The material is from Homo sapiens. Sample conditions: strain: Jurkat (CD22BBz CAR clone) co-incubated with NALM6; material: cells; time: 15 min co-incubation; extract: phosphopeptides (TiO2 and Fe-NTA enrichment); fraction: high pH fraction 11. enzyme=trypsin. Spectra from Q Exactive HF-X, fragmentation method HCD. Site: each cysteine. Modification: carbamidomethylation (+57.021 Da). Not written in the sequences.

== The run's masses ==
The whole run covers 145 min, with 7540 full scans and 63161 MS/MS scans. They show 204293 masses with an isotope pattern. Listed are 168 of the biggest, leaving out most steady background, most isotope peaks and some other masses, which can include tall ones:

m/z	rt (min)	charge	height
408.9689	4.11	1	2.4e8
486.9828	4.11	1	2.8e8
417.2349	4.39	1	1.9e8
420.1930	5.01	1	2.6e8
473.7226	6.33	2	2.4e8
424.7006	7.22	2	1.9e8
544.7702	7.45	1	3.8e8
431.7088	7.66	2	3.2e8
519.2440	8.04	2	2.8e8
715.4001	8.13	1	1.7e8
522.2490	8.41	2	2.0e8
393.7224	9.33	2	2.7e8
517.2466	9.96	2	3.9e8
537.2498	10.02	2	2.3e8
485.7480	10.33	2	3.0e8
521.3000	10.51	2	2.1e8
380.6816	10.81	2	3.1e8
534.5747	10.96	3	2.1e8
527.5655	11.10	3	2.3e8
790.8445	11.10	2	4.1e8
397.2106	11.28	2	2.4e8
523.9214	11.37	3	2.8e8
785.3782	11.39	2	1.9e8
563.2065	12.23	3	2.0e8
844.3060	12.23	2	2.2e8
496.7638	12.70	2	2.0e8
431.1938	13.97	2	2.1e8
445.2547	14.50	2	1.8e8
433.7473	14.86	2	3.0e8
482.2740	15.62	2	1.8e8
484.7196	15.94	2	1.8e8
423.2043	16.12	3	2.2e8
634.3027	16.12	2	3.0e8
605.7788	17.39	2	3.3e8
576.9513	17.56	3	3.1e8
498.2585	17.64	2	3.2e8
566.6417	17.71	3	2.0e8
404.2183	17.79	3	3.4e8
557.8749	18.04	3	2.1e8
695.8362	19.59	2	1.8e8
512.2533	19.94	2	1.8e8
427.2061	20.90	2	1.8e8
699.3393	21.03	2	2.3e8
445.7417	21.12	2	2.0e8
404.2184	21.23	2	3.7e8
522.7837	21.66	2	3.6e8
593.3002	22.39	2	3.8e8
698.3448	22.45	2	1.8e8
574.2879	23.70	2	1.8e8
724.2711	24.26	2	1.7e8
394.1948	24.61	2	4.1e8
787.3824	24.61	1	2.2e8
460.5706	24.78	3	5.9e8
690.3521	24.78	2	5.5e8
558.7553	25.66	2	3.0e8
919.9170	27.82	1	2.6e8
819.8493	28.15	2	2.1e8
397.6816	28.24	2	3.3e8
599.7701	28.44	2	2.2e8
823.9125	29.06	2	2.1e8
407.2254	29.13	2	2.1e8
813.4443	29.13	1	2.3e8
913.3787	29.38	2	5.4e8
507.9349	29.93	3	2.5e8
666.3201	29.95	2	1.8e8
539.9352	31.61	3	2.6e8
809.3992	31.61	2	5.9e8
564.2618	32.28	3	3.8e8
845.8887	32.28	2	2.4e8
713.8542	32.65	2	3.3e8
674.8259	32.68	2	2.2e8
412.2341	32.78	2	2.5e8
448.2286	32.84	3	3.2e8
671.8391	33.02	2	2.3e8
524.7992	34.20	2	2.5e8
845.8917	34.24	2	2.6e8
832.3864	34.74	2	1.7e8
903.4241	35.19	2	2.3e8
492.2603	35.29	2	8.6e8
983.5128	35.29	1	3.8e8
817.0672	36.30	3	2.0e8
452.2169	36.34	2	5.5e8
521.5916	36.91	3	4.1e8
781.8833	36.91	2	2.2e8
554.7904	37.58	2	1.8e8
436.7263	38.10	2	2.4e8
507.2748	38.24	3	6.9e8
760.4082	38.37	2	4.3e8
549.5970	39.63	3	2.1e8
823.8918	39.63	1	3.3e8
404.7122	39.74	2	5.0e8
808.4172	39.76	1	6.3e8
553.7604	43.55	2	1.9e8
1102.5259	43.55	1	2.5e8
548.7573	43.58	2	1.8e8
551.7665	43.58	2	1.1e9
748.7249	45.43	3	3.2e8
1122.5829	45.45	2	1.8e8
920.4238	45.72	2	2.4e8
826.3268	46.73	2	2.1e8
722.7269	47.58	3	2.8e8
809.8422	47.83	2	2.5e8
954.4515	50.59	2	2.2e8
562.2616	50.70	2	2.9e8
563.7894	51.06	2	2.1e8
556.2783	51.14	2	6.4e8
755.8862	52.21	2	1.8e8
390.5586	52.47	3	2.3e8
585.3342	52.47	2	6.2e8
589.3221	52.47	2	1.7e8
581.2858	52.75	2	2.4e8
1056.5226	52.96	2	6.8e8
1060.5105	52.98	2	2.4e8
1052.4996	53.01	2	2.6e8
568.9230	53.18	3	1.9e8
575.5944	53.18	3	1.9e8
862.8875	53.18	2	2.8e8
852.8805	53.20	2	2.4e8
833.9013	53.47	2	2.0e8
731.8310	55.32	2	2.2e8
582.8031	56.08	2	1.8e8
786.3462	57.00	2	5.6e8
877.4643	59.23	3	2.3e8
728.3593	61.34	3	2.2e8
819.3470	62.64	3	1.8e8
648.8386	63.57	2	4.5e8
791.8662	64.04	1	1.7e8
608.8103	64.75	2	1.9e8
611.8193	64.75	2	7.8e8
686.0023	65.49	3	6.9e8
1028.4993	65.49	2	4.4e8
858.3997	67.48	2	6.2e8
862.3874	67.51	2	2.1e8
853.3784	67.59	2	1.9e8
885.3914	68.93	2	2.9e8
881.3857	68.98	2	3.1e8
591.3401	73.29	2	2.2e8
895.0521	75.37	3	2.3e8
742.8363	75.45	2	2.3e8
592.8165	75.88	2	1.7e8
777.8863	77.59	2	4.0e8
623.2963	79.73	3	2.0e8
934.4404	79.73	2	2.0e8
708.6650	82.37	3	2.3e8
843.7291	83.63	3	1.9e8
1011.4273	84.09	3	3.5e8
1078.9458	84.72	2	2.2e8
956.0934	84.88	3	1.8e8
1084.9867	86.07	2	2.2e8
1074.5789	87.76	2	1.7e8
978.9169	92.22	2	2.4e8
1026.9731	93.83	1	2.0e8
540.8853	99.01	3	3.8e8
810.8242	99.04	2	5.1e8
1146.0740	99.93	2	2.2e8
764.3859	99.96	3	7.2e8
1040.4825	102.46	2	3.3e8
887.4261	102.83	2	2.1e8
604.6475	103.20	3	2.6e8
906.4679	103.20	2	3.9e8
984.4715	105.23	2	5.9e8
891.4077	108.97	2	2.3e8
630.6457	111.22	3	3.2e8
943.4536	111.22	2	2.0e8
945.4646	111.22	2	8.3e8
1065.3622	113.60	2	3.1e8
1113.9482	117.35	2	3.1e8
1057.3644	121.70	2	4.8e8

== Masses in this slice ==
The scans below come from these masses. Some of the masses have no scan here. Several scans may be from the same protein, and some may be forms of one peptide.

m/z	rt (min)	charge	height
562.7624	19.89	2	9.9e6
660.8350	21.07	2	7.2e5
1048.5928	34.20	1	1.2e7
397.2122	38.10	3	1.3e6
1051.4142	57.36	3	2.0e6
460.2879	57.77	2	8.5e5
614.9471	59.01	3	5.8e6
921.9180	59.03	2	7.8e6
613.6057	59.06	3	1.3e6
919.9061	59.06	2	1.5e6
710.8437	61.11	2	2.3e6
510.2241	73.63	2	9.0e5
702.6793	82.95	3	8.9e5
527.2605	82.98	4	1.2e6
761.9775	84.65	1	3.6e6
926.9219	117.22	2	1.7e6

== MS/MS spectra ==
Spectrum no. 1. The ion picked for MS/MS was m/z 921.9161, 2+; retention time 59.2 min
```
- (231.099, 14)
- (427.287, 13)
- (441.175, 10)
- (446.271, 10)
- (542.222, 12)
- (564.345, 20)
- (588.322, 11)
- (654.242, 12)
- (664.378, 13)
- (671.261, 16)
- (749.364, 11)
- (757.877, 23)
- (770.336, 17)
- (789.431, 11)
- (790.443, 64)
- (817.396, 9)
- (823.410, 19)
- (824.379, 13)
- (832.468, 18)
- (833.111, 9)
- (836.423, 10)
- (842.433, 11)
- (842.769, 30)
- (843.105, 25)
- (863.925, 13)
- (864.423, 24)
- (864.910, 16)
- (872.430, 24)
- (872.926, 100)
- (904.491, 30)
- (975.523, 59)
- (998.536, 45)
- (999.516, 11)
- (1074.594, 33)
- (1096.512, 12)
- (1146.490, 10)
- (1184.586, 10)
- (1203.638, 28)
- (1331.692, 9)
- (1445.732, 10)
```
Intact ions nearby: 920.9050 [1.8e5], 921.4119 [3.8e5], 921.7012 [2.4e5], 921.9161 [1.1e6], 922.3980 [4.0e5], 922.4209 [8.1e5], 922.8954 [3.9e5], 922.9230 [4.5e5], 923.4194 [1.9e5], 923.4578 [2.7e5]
Proposed sequence: TES(ph)NQEVANPEHYIK(+4), firm, 98%
Source protein: Eukaryotic translation initiation factor 4E (EIF4E, P06730)
Marked peaks: 872.926 = prec-H3PO4 2+ | 790.443 = y6 | 975.523 = y8 | 1074.594 = y9 | 904.491 = y7 | 1203.638 = y10 | 757.877 = y13-H3PO4 2+ | 564.345 = y4 | 770.336 = b7-H3PO4 | 671.261 = b6-H3PO4 | 231.099 = b2 | 427.287 = y3 | 542.222 = b5-H3PO4 | 1445.732 = y12 | 1331.692 = y11

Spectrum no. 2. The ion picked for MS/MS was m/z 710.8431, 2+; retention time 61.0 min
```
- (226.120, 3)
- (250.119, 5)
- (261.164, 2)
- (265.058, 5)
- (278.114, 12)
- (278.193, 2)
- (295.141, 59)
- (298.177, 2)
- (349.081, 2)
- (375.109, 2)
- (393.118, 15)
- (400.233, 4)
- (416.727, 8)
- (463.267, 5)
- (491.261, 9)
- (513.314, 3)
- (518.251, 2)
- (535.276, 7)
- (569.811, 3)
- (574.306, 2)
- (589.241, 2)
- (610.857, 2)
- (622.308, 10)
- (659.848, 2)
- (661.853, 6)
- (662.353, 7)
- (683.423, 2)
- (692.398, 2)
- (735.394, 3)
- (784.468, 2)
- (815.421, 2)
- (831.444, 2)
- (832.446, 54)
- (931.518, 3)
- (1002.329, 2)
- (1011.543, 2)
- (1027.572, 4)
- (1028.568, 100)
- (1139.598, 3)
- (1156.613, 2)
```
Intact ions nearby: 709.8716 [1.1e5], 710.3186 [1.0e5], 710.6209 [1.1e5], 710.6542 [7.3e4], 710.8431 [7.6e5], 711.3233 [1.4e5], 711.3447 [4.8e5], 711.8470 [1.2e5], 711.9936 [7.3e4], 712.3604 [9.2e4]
Proposed sequence: S(ph)PQPVPLSPCPR(+6), firm, 99%
Source protein: Isoform 2 of RING-type E3 ubiquitin-protein ligase PPIL2 (PPIL2, Q13356-2)
Marked peaks: 1028.568 = y9 | 295.141 = b3-H3PO4 | 832.446 = y7 | 393.118 = b3 | 622.308 = y5 | 491.261 = b5-H3PO4 | 416.727 = y7 2+ | 535.276 = y4 | 662.353 = prec-H3PO4 2+ 13C | 661.853 = prec-H3PO4 2+ | 265.058 = b2 | 931.518 = y8 | 569.811 = y10-H2O 2+ | 226.120 = internal PQ | 735.394 = y6 | 1139.598 = y10-NH3 | 589.241 = b5 | 815.421 = y7-NH3 | 278.193 = y2 | 1011.543 = y9-NH3 | 518.251 = y4-NH3 | 298.177 = internal PLS | 261.164 = y2-NH3 | 375.109 = b3-H2O

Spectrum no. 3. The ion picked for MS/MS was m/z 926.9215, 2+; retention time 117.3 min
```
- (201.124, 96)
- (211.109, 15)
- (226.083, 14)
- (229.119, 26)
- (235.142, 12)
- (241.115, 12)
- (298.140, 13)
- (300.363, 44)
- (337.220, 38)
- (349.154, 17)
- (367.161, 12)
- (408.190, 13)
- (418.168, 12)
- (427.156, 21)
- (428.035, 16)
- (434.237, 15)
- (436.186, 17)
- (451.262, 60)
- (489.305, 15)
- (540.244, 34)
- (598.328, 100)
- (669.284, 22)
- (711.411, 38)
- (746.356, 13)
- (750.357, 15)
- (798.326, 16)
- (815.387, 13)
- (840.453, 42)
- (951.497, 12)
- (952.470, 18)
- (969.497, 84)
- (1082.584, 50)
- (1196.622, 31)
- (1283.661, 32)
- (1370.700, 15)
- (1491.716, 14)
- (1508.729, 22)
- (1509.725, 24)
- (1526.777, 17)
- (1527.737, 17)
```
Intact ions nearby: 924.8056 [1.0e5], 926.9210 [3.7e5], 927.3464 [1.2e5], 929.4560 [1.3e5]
Proposed sequence: EVS(ph)SSSNLEEIFNWK(+4), fair, 75%; alternatively EVSS(ph)SSNLEEIFNWK(+4), speculative, 20%
Positional isomers that this scan does not fully resolve.
Source protein: Protein ABHD15 (ABHD15, Q6UXT9)
Marked peaks, taking the likeliest candidate: 598.328 = y4 | 201.124 = a2 | 969.497 = y7 | 451.262 = y3 | 1082.584 = y8 | 840.453 = y6 | 711.411 = y5 | 337.220 = y2 | 1283.661 = y10 | 1196.622 = y9 | 229.119 = b2 | 952.470 = y7-NH3 | 434.237 = y3-NH3 | 1370.700 = y11 | 211.109 = b2-H2O | 298.140 = b3-H3PO4 | 951.497 = y7-H2O

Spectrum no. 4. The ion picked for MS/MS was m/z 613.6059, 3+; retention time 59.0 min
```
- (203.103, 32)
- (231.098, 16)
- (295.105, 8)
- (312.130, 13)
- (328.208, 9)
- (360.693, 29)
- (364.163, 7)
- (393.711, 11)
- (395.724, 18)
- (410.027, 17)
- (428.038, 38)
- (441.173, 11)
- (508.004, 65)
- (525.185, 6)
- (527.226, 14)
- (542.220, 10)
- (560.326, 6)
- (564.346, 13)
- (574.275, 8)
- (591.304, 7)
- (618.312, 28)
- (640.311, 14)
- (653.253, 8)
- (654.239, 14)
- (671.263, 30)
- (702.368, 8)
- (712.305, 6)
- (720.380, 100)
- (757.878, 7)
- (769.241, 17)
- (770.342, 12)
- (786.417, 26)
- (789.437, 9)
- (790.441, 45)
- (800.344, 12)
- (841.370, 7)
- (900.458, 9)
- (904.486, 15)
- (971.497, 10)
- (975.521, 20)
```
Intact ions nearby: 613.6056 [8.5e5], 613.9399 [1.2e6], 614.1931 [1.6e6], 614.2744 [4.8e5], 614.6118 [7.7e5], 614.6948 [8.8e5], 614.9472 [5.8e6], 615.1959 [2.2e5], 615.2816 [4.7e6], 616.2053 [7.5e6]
Compared with scan 1, the neutral mass is about 4.02 Da lighter. The peaks in common include that scan's b2. Shifted by that mass: that scan's y6 to 786.417, y7 to 900.458, y8 to 971.497.
Proposed sequence: TES(ph)NQEVANPEHYIK, good, 85%; alternatively T(ph)ESNQEVANPEHYIK, speculative, 15%
Positional isomers that this scan does not fully resolve.
Source protein: Eukaryotic translation initiation factor 4E (EIF4E, P06730)
Marked peaks, taking the likeliest candidate: 203.103 = a2 | 671.263 = b6-H3PO4 | 786.417 = y6 | 769.241 = b6 | 231.098 = b2 | 527.226 = internal PEHY | 640.311 = internal PEHYI | 393.711 = y6 2+ | 971.497 = y8 | 542.220 = b5-H3PO4 | 900.458 = y7 | 364.163 = internal PEH | 591.304 = y10-H2O 2+ | 841.370 = b8-H3PO4

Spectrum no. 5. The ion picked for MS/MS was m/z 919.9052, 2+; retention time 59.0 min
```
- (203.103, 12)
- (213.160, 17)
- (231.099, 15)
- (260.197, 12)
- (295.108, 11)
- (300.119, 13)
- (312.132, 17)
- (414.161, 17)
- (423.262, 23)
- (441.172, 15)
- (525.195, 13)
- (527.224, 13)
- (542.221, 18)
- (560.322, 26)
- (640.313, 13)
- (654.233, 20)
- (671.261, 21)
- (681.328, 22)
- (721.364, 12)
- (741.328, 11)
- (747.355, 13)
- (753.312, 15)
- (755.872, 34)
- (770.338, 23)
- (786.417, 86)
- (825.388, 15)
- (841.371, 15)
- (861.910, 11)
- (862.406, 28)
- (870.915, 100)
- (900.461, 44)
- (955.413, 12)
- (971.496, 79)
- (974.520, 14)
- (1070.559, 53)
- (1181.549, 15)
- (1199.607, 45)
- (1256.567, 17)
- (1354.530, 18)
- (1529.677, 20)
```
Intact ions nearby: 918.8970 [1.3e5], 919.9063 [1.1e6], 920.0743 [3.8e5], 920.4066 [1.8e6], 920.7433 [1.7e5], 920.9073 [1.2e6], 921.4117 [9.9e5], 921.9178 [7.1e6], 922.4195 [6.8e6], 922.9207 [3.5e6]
Same neutral mass as scan 4, in a different charge state and at about the same time. Shared peaks include scan 4's b2, y6, y7 and y8.
Proposed sequence: TES(ph)NQEVANPEHYIK, firm, 99%
Source protein: Eukaryotic translation initiation factor 4E (EIF4E, P06730)
Marked peaks: 870.915 = prec-H3PO4 2+ | 786.417 = y6 | 971.496 = y8 | 1070.559 = y9 | 1199.607 = y10 | 900.461 = y7 | 755.872 = y13-H3PO4 2+ | 560.322 = y4 | 770.338 = b7-H3PO4 | 423.262 = y3 | 671.261 = b6-H3PO4 | 542.221 = b5-H3PO4 | 414.161 = b4-H3PO4 | 841.371 = b8-H3PO4 | 231.099 = b2 | 640.313 = internal PEHYI | 527.224 = internal PEHY | 300.119 = b3-H3PO4 | 955.413 = b9-H3PO4 | 260.197 = y2 | 721.364 = y12 2+ | 203.103 = a2 | 741.328 = b13-H3PO4 2+

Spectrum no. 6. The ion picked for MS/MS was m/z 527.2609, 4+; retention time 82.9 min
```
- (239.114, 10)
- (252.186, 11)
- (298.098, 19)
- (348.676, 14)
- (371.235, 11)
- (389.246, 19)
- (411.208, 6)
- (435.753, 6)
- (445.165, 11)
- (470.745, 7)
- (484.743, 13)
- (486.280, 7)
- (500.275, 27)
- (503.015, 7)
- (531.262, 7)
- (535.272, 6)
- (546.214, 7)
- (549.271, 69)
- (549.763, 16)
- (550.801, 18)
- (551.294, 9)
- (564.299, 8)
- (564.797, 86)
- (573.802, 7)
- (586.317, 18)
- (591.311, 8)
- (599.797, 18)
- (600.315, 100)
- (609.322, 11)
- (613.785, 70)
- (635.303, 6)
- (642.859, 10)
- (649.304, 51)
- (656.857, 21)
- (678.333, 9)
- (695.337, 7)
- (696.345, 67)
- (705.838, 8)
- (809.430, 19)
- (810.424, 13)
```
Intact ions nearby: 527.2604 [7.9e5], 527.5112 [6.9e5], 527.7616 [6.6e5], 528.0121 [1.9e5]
Proposed sequence: S(ph)R(+6)SLR(+6)EFEEALFCHTK(+4), tentative, 55%; alternatively SR(+6)S(ph)LR(+6)EFEEALFCHTK(+4), tentative, 45%
Positional isomers that this scan does not fully resolve.
Source protein: Protein ABHD15 (ABHD15, Q6UXT9)
Marked peaks, taking the likeliest candidate: 600.315 = b10-H3PO4 2+ | 564.797 = b9-H3PO4 2+ | 613.785 = b9 2+ | 549.271 = y4 | 696.345 = y5 | 649.304 = b10 2+ | 500.275 = b8-H3PO4 2+ | 656.857 = b11-H3PO4 2+ | 389.246 = y3 | 809.430 = y6 | 298.098 = internal CH | 348.676 = y5 2+ | 484.743 = b7 2+ | 371.235 = y3-H2O | 445.165 = internal FCH | 252.186 = y2 | 239.114 = internal HT | 678.333 = y5-H2O | 531.262 = y4-H2O | 546.214 = internal FCHT | 435.753 = b7-H3PO4 2+ | 411.208 = b6 2+

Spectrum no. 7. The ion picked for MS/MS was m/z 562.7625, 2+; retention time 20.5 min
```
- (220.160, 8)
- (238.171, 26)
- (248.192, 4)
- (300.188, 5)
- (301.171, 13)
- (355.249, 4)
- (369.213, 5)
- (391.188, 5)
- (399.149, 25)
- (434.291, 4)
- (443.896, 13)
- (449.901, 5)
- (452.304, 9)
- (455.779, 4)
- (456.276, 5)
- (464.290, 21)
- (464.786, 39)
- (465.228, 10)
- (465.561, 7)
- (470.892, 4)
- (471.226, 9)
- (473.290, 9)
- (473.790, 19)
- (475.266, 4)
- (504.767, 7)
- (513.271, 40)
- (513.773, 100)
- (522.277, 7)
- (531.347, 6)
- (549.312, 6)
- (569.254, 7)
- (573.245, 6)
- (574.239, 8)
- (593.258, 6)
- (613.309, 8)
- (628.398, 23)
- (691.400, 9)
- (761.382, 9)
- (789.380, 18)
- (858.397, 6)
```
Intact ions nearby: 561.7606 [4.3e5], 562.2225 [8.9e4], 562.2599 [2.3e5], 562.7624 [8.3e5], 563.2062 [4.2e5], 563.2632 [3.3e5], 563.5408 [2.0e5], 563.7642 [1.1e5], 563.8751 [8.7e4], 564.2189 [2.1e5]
Proposed sequence: S(ph)R(+6)S(ph)PPPVSK(+4), firm, 99%
Source protein: Serine/arginine-rich splicing factor 2 (SRSF2, Q01130)
Marked peaks: 513.773 = prec-H3PO4 2+ | 238.171 = y2 | 399.149 = b3-H3PO4 | 628.398 = y6 | 789.380 = b7-H3PO4 | 220.160 = y2-H2O | 593.258 = b5-H3PO4 | 531.347 = y5 | 434.291 = y4

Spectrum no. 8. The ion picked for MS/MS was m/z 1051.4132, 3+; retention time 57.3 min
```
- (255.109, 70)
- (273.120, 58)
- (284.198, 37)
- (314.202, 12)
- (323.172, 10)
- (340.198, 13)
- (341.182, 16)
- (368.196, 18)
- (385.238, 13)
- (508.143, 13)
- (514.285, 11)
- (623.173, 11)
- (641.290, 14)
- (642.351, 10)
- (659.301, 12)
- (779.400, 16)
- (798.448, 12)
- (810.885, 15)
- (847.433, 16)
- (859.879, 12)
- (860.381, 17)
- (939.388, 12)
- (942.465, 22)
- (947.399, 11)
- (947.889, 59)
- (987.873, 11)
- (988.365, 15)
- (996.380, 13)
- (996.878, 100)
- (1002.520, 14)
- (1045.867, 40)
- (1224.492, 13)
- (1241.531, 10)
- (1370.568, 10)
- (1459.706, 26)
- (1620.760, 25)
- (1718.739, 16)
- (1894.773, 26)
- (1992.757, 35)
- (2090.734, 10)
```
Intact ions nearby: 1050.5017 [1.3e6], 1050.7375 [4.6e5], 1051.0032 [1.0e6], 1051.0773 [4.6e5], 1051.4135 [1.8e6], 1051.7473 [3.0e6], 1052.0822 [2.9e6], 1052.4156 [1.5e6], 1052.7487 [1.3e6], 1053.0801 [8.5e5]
Proposed sequence: ANSIGSTSASSVPNT(ph)DDEDS(ph)DYHQEAYK(+4), good, 90%
Source protein: Max-like protein X (MLX, Q9UH92)
Marked peaks: 996.878 = y16-H3PO4 2+ | 255.109 = b3-H2O | 273.120 = b3 | 1045.867 = y16 2+ | 1992.757 = y16-H3PO4 | 942.465 = y7 | 368.196 = b4-H2O | 779.400 = y6 | 385.238 = y3 | 508.143 = internal PNT(ph)D | 1224.492 = y9 | 314.202 = y2 | 514.285 = y4 | 623.173 = internal PNT(ph)DD | 2090.734 = y16 | 1241.531 = y10-H3PO4

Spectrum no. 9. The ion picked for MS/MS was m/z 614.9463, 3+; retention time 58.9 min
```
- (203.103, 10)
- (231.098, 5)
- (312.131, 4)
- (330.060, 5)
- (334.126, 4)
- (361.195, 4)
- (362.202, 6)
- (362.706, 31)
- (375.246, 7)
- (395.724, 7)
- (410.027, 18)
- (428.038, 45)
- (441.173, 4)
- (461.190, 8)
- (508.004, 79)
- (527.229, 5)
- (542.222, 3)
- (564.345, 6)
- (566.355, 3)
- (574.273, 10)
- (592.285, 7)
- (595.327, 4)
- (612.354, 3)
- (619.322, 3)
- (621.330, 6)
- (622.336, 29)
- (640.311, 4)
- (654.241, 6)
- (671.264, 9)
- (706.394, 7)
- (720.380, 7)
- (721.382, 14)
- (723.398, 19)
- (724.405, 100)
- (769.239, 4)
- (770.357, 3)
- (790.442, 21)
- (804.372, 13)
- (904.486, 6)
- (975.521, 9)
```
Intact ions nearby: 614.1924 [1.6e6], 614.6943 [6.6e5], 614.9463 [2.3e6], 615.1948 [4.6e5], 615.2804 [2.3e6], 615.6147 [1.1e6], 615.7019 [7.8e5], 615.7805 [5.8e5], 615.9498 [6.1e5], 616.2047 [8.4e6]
Same neutral mass as scan 1, at another charge and at about the same time. The peaks in common include scan 1's b2, y4, y6, y7 and y8.
Proposed sequence: TES(ph)NQEVANPEHYIK(+4), good, 90%; alternatively T(ph)ESNQEVANPEHYIK(+4), speculative, 10%
Positional isomers that this scan does not fully resolve.
Source protein: Eukaryotic translation initiation factor 4E (EIF4E, P06730)
Marked peaks, taking the likeliest candidate: 790.442 = y6 | 203.103 = a2 | 671.264 = b6-H3PO4 | 975.521 = y8 | 395.724 = y6 2+ | 564.345 = y4 | 904.486 = y7 | 231.098 = b2 | 769.239 = b6 | 542.222 = b5-H3PO4

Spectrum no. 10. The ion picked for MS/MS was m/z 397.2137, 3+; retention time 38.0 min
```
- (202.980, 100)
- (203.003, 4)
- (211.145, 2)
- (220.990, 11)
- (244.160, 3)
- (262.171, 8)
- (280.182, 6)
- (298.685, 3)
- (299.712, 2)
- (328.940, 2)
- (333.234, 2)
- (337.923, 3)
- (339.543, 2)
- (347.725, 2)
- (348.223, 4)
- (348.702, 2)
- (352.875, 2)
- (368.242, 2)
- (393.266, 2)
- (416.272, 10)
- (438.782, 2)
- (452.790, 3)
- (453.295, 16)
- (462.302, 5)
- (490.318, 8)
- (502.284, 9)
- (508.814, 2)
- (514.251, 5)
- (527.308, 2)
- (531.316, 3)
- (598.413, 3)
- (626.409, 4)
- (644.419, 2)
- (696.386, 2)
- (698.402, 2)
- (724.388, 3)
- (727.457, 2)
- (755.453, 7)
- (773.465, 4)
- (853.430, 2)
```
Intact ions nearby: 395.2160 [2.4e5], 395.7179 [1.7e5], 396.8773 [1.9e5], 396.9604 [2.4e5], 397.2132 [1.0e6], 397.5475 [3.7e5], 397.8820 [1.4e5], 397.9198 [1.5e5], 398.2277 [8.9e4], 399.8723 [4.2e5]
Proposed sequence: GEGIR(+6)T(ph)PLEK(+4), firm, 99%
Source protein: Chromodomain-helicase-DNA-binding protein 3 (CHD3, Q12873)
Marked peaks: 453.295 = y8-H3PO4 2+ | 502.284 = y8 2+ | 262.171 = y2-H2O | 490.318 = y4 | 280.182 = y2 | 514.251 = internal GIR(+6)T(ph) | 368.242 = y6-H3PO4 2+ | 333.234 = internal GIR(+6) | 393.266 = y3

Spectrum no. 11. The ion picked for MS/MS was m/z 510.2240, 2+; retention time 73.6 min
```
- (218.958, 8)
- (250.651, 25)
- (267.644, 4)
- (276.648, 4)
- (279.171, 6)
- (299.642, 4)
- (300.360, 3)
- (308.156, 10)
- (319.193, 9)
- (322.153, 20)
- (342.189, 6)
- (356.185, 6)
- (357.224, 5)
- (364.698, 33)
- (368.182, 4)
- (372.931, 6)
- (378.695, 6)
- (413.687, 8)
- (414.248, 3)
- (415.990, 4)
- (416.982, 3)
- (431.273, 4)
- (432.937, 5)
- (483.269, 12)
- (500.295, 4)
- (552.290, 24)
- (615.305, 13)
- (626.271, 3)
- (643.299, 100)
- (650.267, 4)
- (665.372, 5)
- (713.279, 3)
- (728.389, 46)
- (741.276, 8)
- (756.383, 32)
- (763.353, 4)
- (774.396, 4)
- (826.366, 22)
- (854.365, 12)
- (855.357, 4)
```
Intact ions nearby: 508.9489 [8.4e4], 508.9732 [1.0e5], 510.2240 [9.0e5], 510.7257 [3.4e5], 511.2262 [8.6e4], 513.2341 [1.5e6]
Proposed sequence: none found

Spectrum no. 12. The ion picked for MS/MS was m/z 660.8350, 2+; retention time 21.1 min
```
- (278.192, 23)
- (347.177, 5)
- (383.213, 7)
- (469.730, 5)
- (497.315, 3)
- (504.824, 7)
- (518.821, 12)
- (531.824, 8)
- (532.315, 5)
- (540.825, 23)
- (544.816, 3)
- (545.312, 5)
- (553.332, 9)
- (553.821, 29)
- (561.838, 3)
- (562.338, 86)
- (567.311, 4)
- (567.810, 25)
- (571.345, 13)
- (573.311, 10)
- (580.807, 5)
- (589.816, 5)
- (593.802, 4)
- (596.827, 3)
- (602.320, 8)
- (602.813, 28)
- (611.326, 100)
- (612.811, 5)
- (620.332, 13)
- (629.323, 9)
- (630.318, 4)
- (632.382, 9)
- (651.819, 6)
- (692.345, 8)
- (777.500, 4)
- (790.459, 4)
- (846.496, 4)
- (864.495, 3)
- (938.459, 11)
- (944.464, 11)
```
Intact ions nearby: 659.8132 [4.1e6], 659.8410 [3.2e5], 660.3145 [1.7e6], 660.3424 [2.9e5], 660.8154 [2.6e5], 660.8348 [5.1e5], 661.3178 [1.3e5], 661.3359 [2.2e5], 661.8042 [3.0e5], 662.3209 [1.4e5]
Proposed sequence: unassigned

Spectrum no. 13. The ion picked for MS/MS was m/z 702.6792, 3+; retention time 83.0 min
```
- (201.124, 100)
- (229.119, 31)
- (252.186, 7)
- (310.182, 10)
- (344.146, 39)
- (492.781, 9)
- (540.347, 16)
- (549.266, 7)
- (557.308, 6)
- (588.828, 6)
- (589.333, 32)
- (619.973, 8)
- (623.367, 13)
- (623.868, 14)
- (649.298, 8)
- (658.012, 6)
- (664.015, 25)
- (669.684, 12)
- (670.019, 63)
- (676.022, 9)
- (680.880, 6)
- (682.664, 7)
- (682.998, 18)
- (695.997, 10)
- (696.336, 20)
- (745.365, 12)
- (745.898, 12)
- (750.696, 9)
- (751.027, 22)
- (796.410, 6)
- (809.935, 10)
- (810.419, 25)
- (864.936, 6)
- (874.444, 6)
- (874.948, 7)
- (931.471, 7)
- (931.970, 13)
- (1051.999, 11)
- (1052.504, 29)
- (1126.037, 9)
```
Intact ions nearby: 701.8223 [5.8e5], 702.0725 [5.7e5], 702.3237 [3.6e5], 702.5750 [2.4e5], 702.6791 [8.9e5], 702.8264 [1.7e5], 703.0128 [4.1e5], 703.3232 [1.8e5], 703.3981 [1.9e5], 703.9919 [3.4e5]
Proposed sequence: S(ph)R(+6)SLR(+6)EFEEALFCHTK(+4), tentative, 45%; alternatively SR(+6)S(ph)LR(+6)EFEEALFCHTK(+4), speculative, 25%
Positional isomers that this scan does not fully resolve.
Source protein: Protein ABHD15 (ABHD15, Q6UXT9), if the peptide is right
Marked peaks, taking the likeliest candidate: 670.019 = prec-H3PO4 3+ | 810.419 = b13-H3PO4 2+ | 696.336 = y5 | 649.298 = b10 2+ | 549.266 = y4 | 252.186 = y2

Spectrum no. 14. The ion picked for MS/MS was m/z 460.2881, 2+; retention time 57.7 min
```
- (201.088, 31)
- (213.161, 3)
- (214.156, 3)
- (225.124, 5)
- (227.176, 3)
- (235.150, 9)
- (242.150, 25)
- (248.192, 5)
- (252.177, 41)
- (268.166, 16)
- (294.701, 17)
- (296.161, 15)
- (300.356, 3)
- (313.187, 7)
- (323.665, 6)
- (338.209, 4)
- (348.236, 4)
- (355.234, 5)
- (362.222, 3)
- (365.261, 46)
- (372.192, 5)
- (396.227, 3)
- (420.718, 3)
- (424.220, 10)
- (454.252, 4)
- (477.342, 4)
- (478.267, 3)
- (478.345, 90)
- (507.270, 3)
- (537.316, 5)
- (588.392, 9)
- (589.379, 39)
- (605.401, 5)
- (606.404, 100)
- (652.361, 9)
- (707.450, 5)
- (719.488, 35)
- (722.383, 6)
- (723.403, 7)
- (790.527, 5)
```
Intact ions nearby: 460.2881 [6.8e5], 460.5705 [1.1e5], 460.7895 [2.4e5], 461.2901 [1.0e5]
Proposed sequence: EAIQLIAR(+6), firm, 99%
Source protein: Phosphoglucomutase-1 (PGM1, P36871)
Marked peaks: 606.404 = y5 | 478.345 = y4 | 365.261 = y3 | 252.177 = y2 | 589.379 = y5-NH3 | 719.488 = y6 | 201.088 = b2 | 242.150 = internal IQ | 296.161 = b3-H2O | 424.220 = b4-H2O | 235.150 = y2-NH3 | 313.187 = internal AIQ | 355.234 = internal IQL | 790.527 = y7 | 348.236 = y3-NH3 | 214.156 = internal IQ-CO | 227.176 = internal LI

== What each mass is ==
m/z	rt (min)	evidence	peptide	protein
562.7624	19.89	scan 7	S(ph)R(+6)S(ph)PPPVSK(+4)	SRSF2
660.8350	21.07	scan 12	unassigned	-
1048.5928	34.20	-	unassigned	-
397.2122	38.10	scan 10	GEGIR(+6)T(ph)PLEK(+4)	CHD3
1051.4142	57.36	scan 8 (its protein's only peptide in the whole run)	ANSIGSTSASSVPNT(ph)DDEDS(ph)DYHQEAYK(+4)	MLX (rests on one peptide)
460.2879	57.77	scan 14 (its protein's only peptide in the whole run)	EAIQLIAR(+6)	PGM1 (rests on one peptide)
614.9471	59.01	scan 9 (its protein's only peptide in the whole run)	TES(ph)NQEVANPEHYIK(+4) (site uncertain)	EIF4E (rests on one peptide)
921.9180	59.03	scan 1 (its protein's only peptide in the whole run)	TES(ph)NQEVANPEHYIK(+4)	EIF4E (rests on one peptide)
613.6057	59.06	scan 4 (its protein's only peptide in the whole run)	TES(ph)NQEVANPEHYIK (site uncertain)	EIF4E (rests on one peptide)
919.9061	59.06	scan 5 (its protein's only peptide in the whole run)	TES(ph)NQEVANPEHYIK	EIF4E (rests on one peptide)
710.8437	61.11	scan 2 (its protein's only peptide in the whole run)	S(ph)PQPVPLSPCPR(+6)	PPIL2 (rests on one peptide)
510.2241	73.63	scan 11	unassigned	-
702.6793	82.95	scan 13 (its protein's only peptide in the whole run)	S(ph)R(+6)SLR(+6)EFEEALFCHTK(+4) (only a guess)	ABHD15, if the peptide is right (rests on one peptide)
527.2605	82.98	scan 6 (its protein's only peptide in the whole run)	S(ph)R(+6)SLR(+6)EFEEALFCHTK(+4) (site uncertain)	ABHD15 (rests on one peptide)
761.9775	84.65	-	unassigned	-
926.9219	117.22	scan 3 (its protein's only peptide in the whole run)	EVS(ph)SSSNLEEIFNWK(+4) (site uncertain)	ABHD15 (rests on one peptide)

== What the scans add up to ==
- Scans 3 and 6: 2 peptides of Protein ABHD15 (ABHD15, Q6UXT9). These scans cover residues 311-326 and 449-463 of its 468 residues. Scan 13 may belong here too.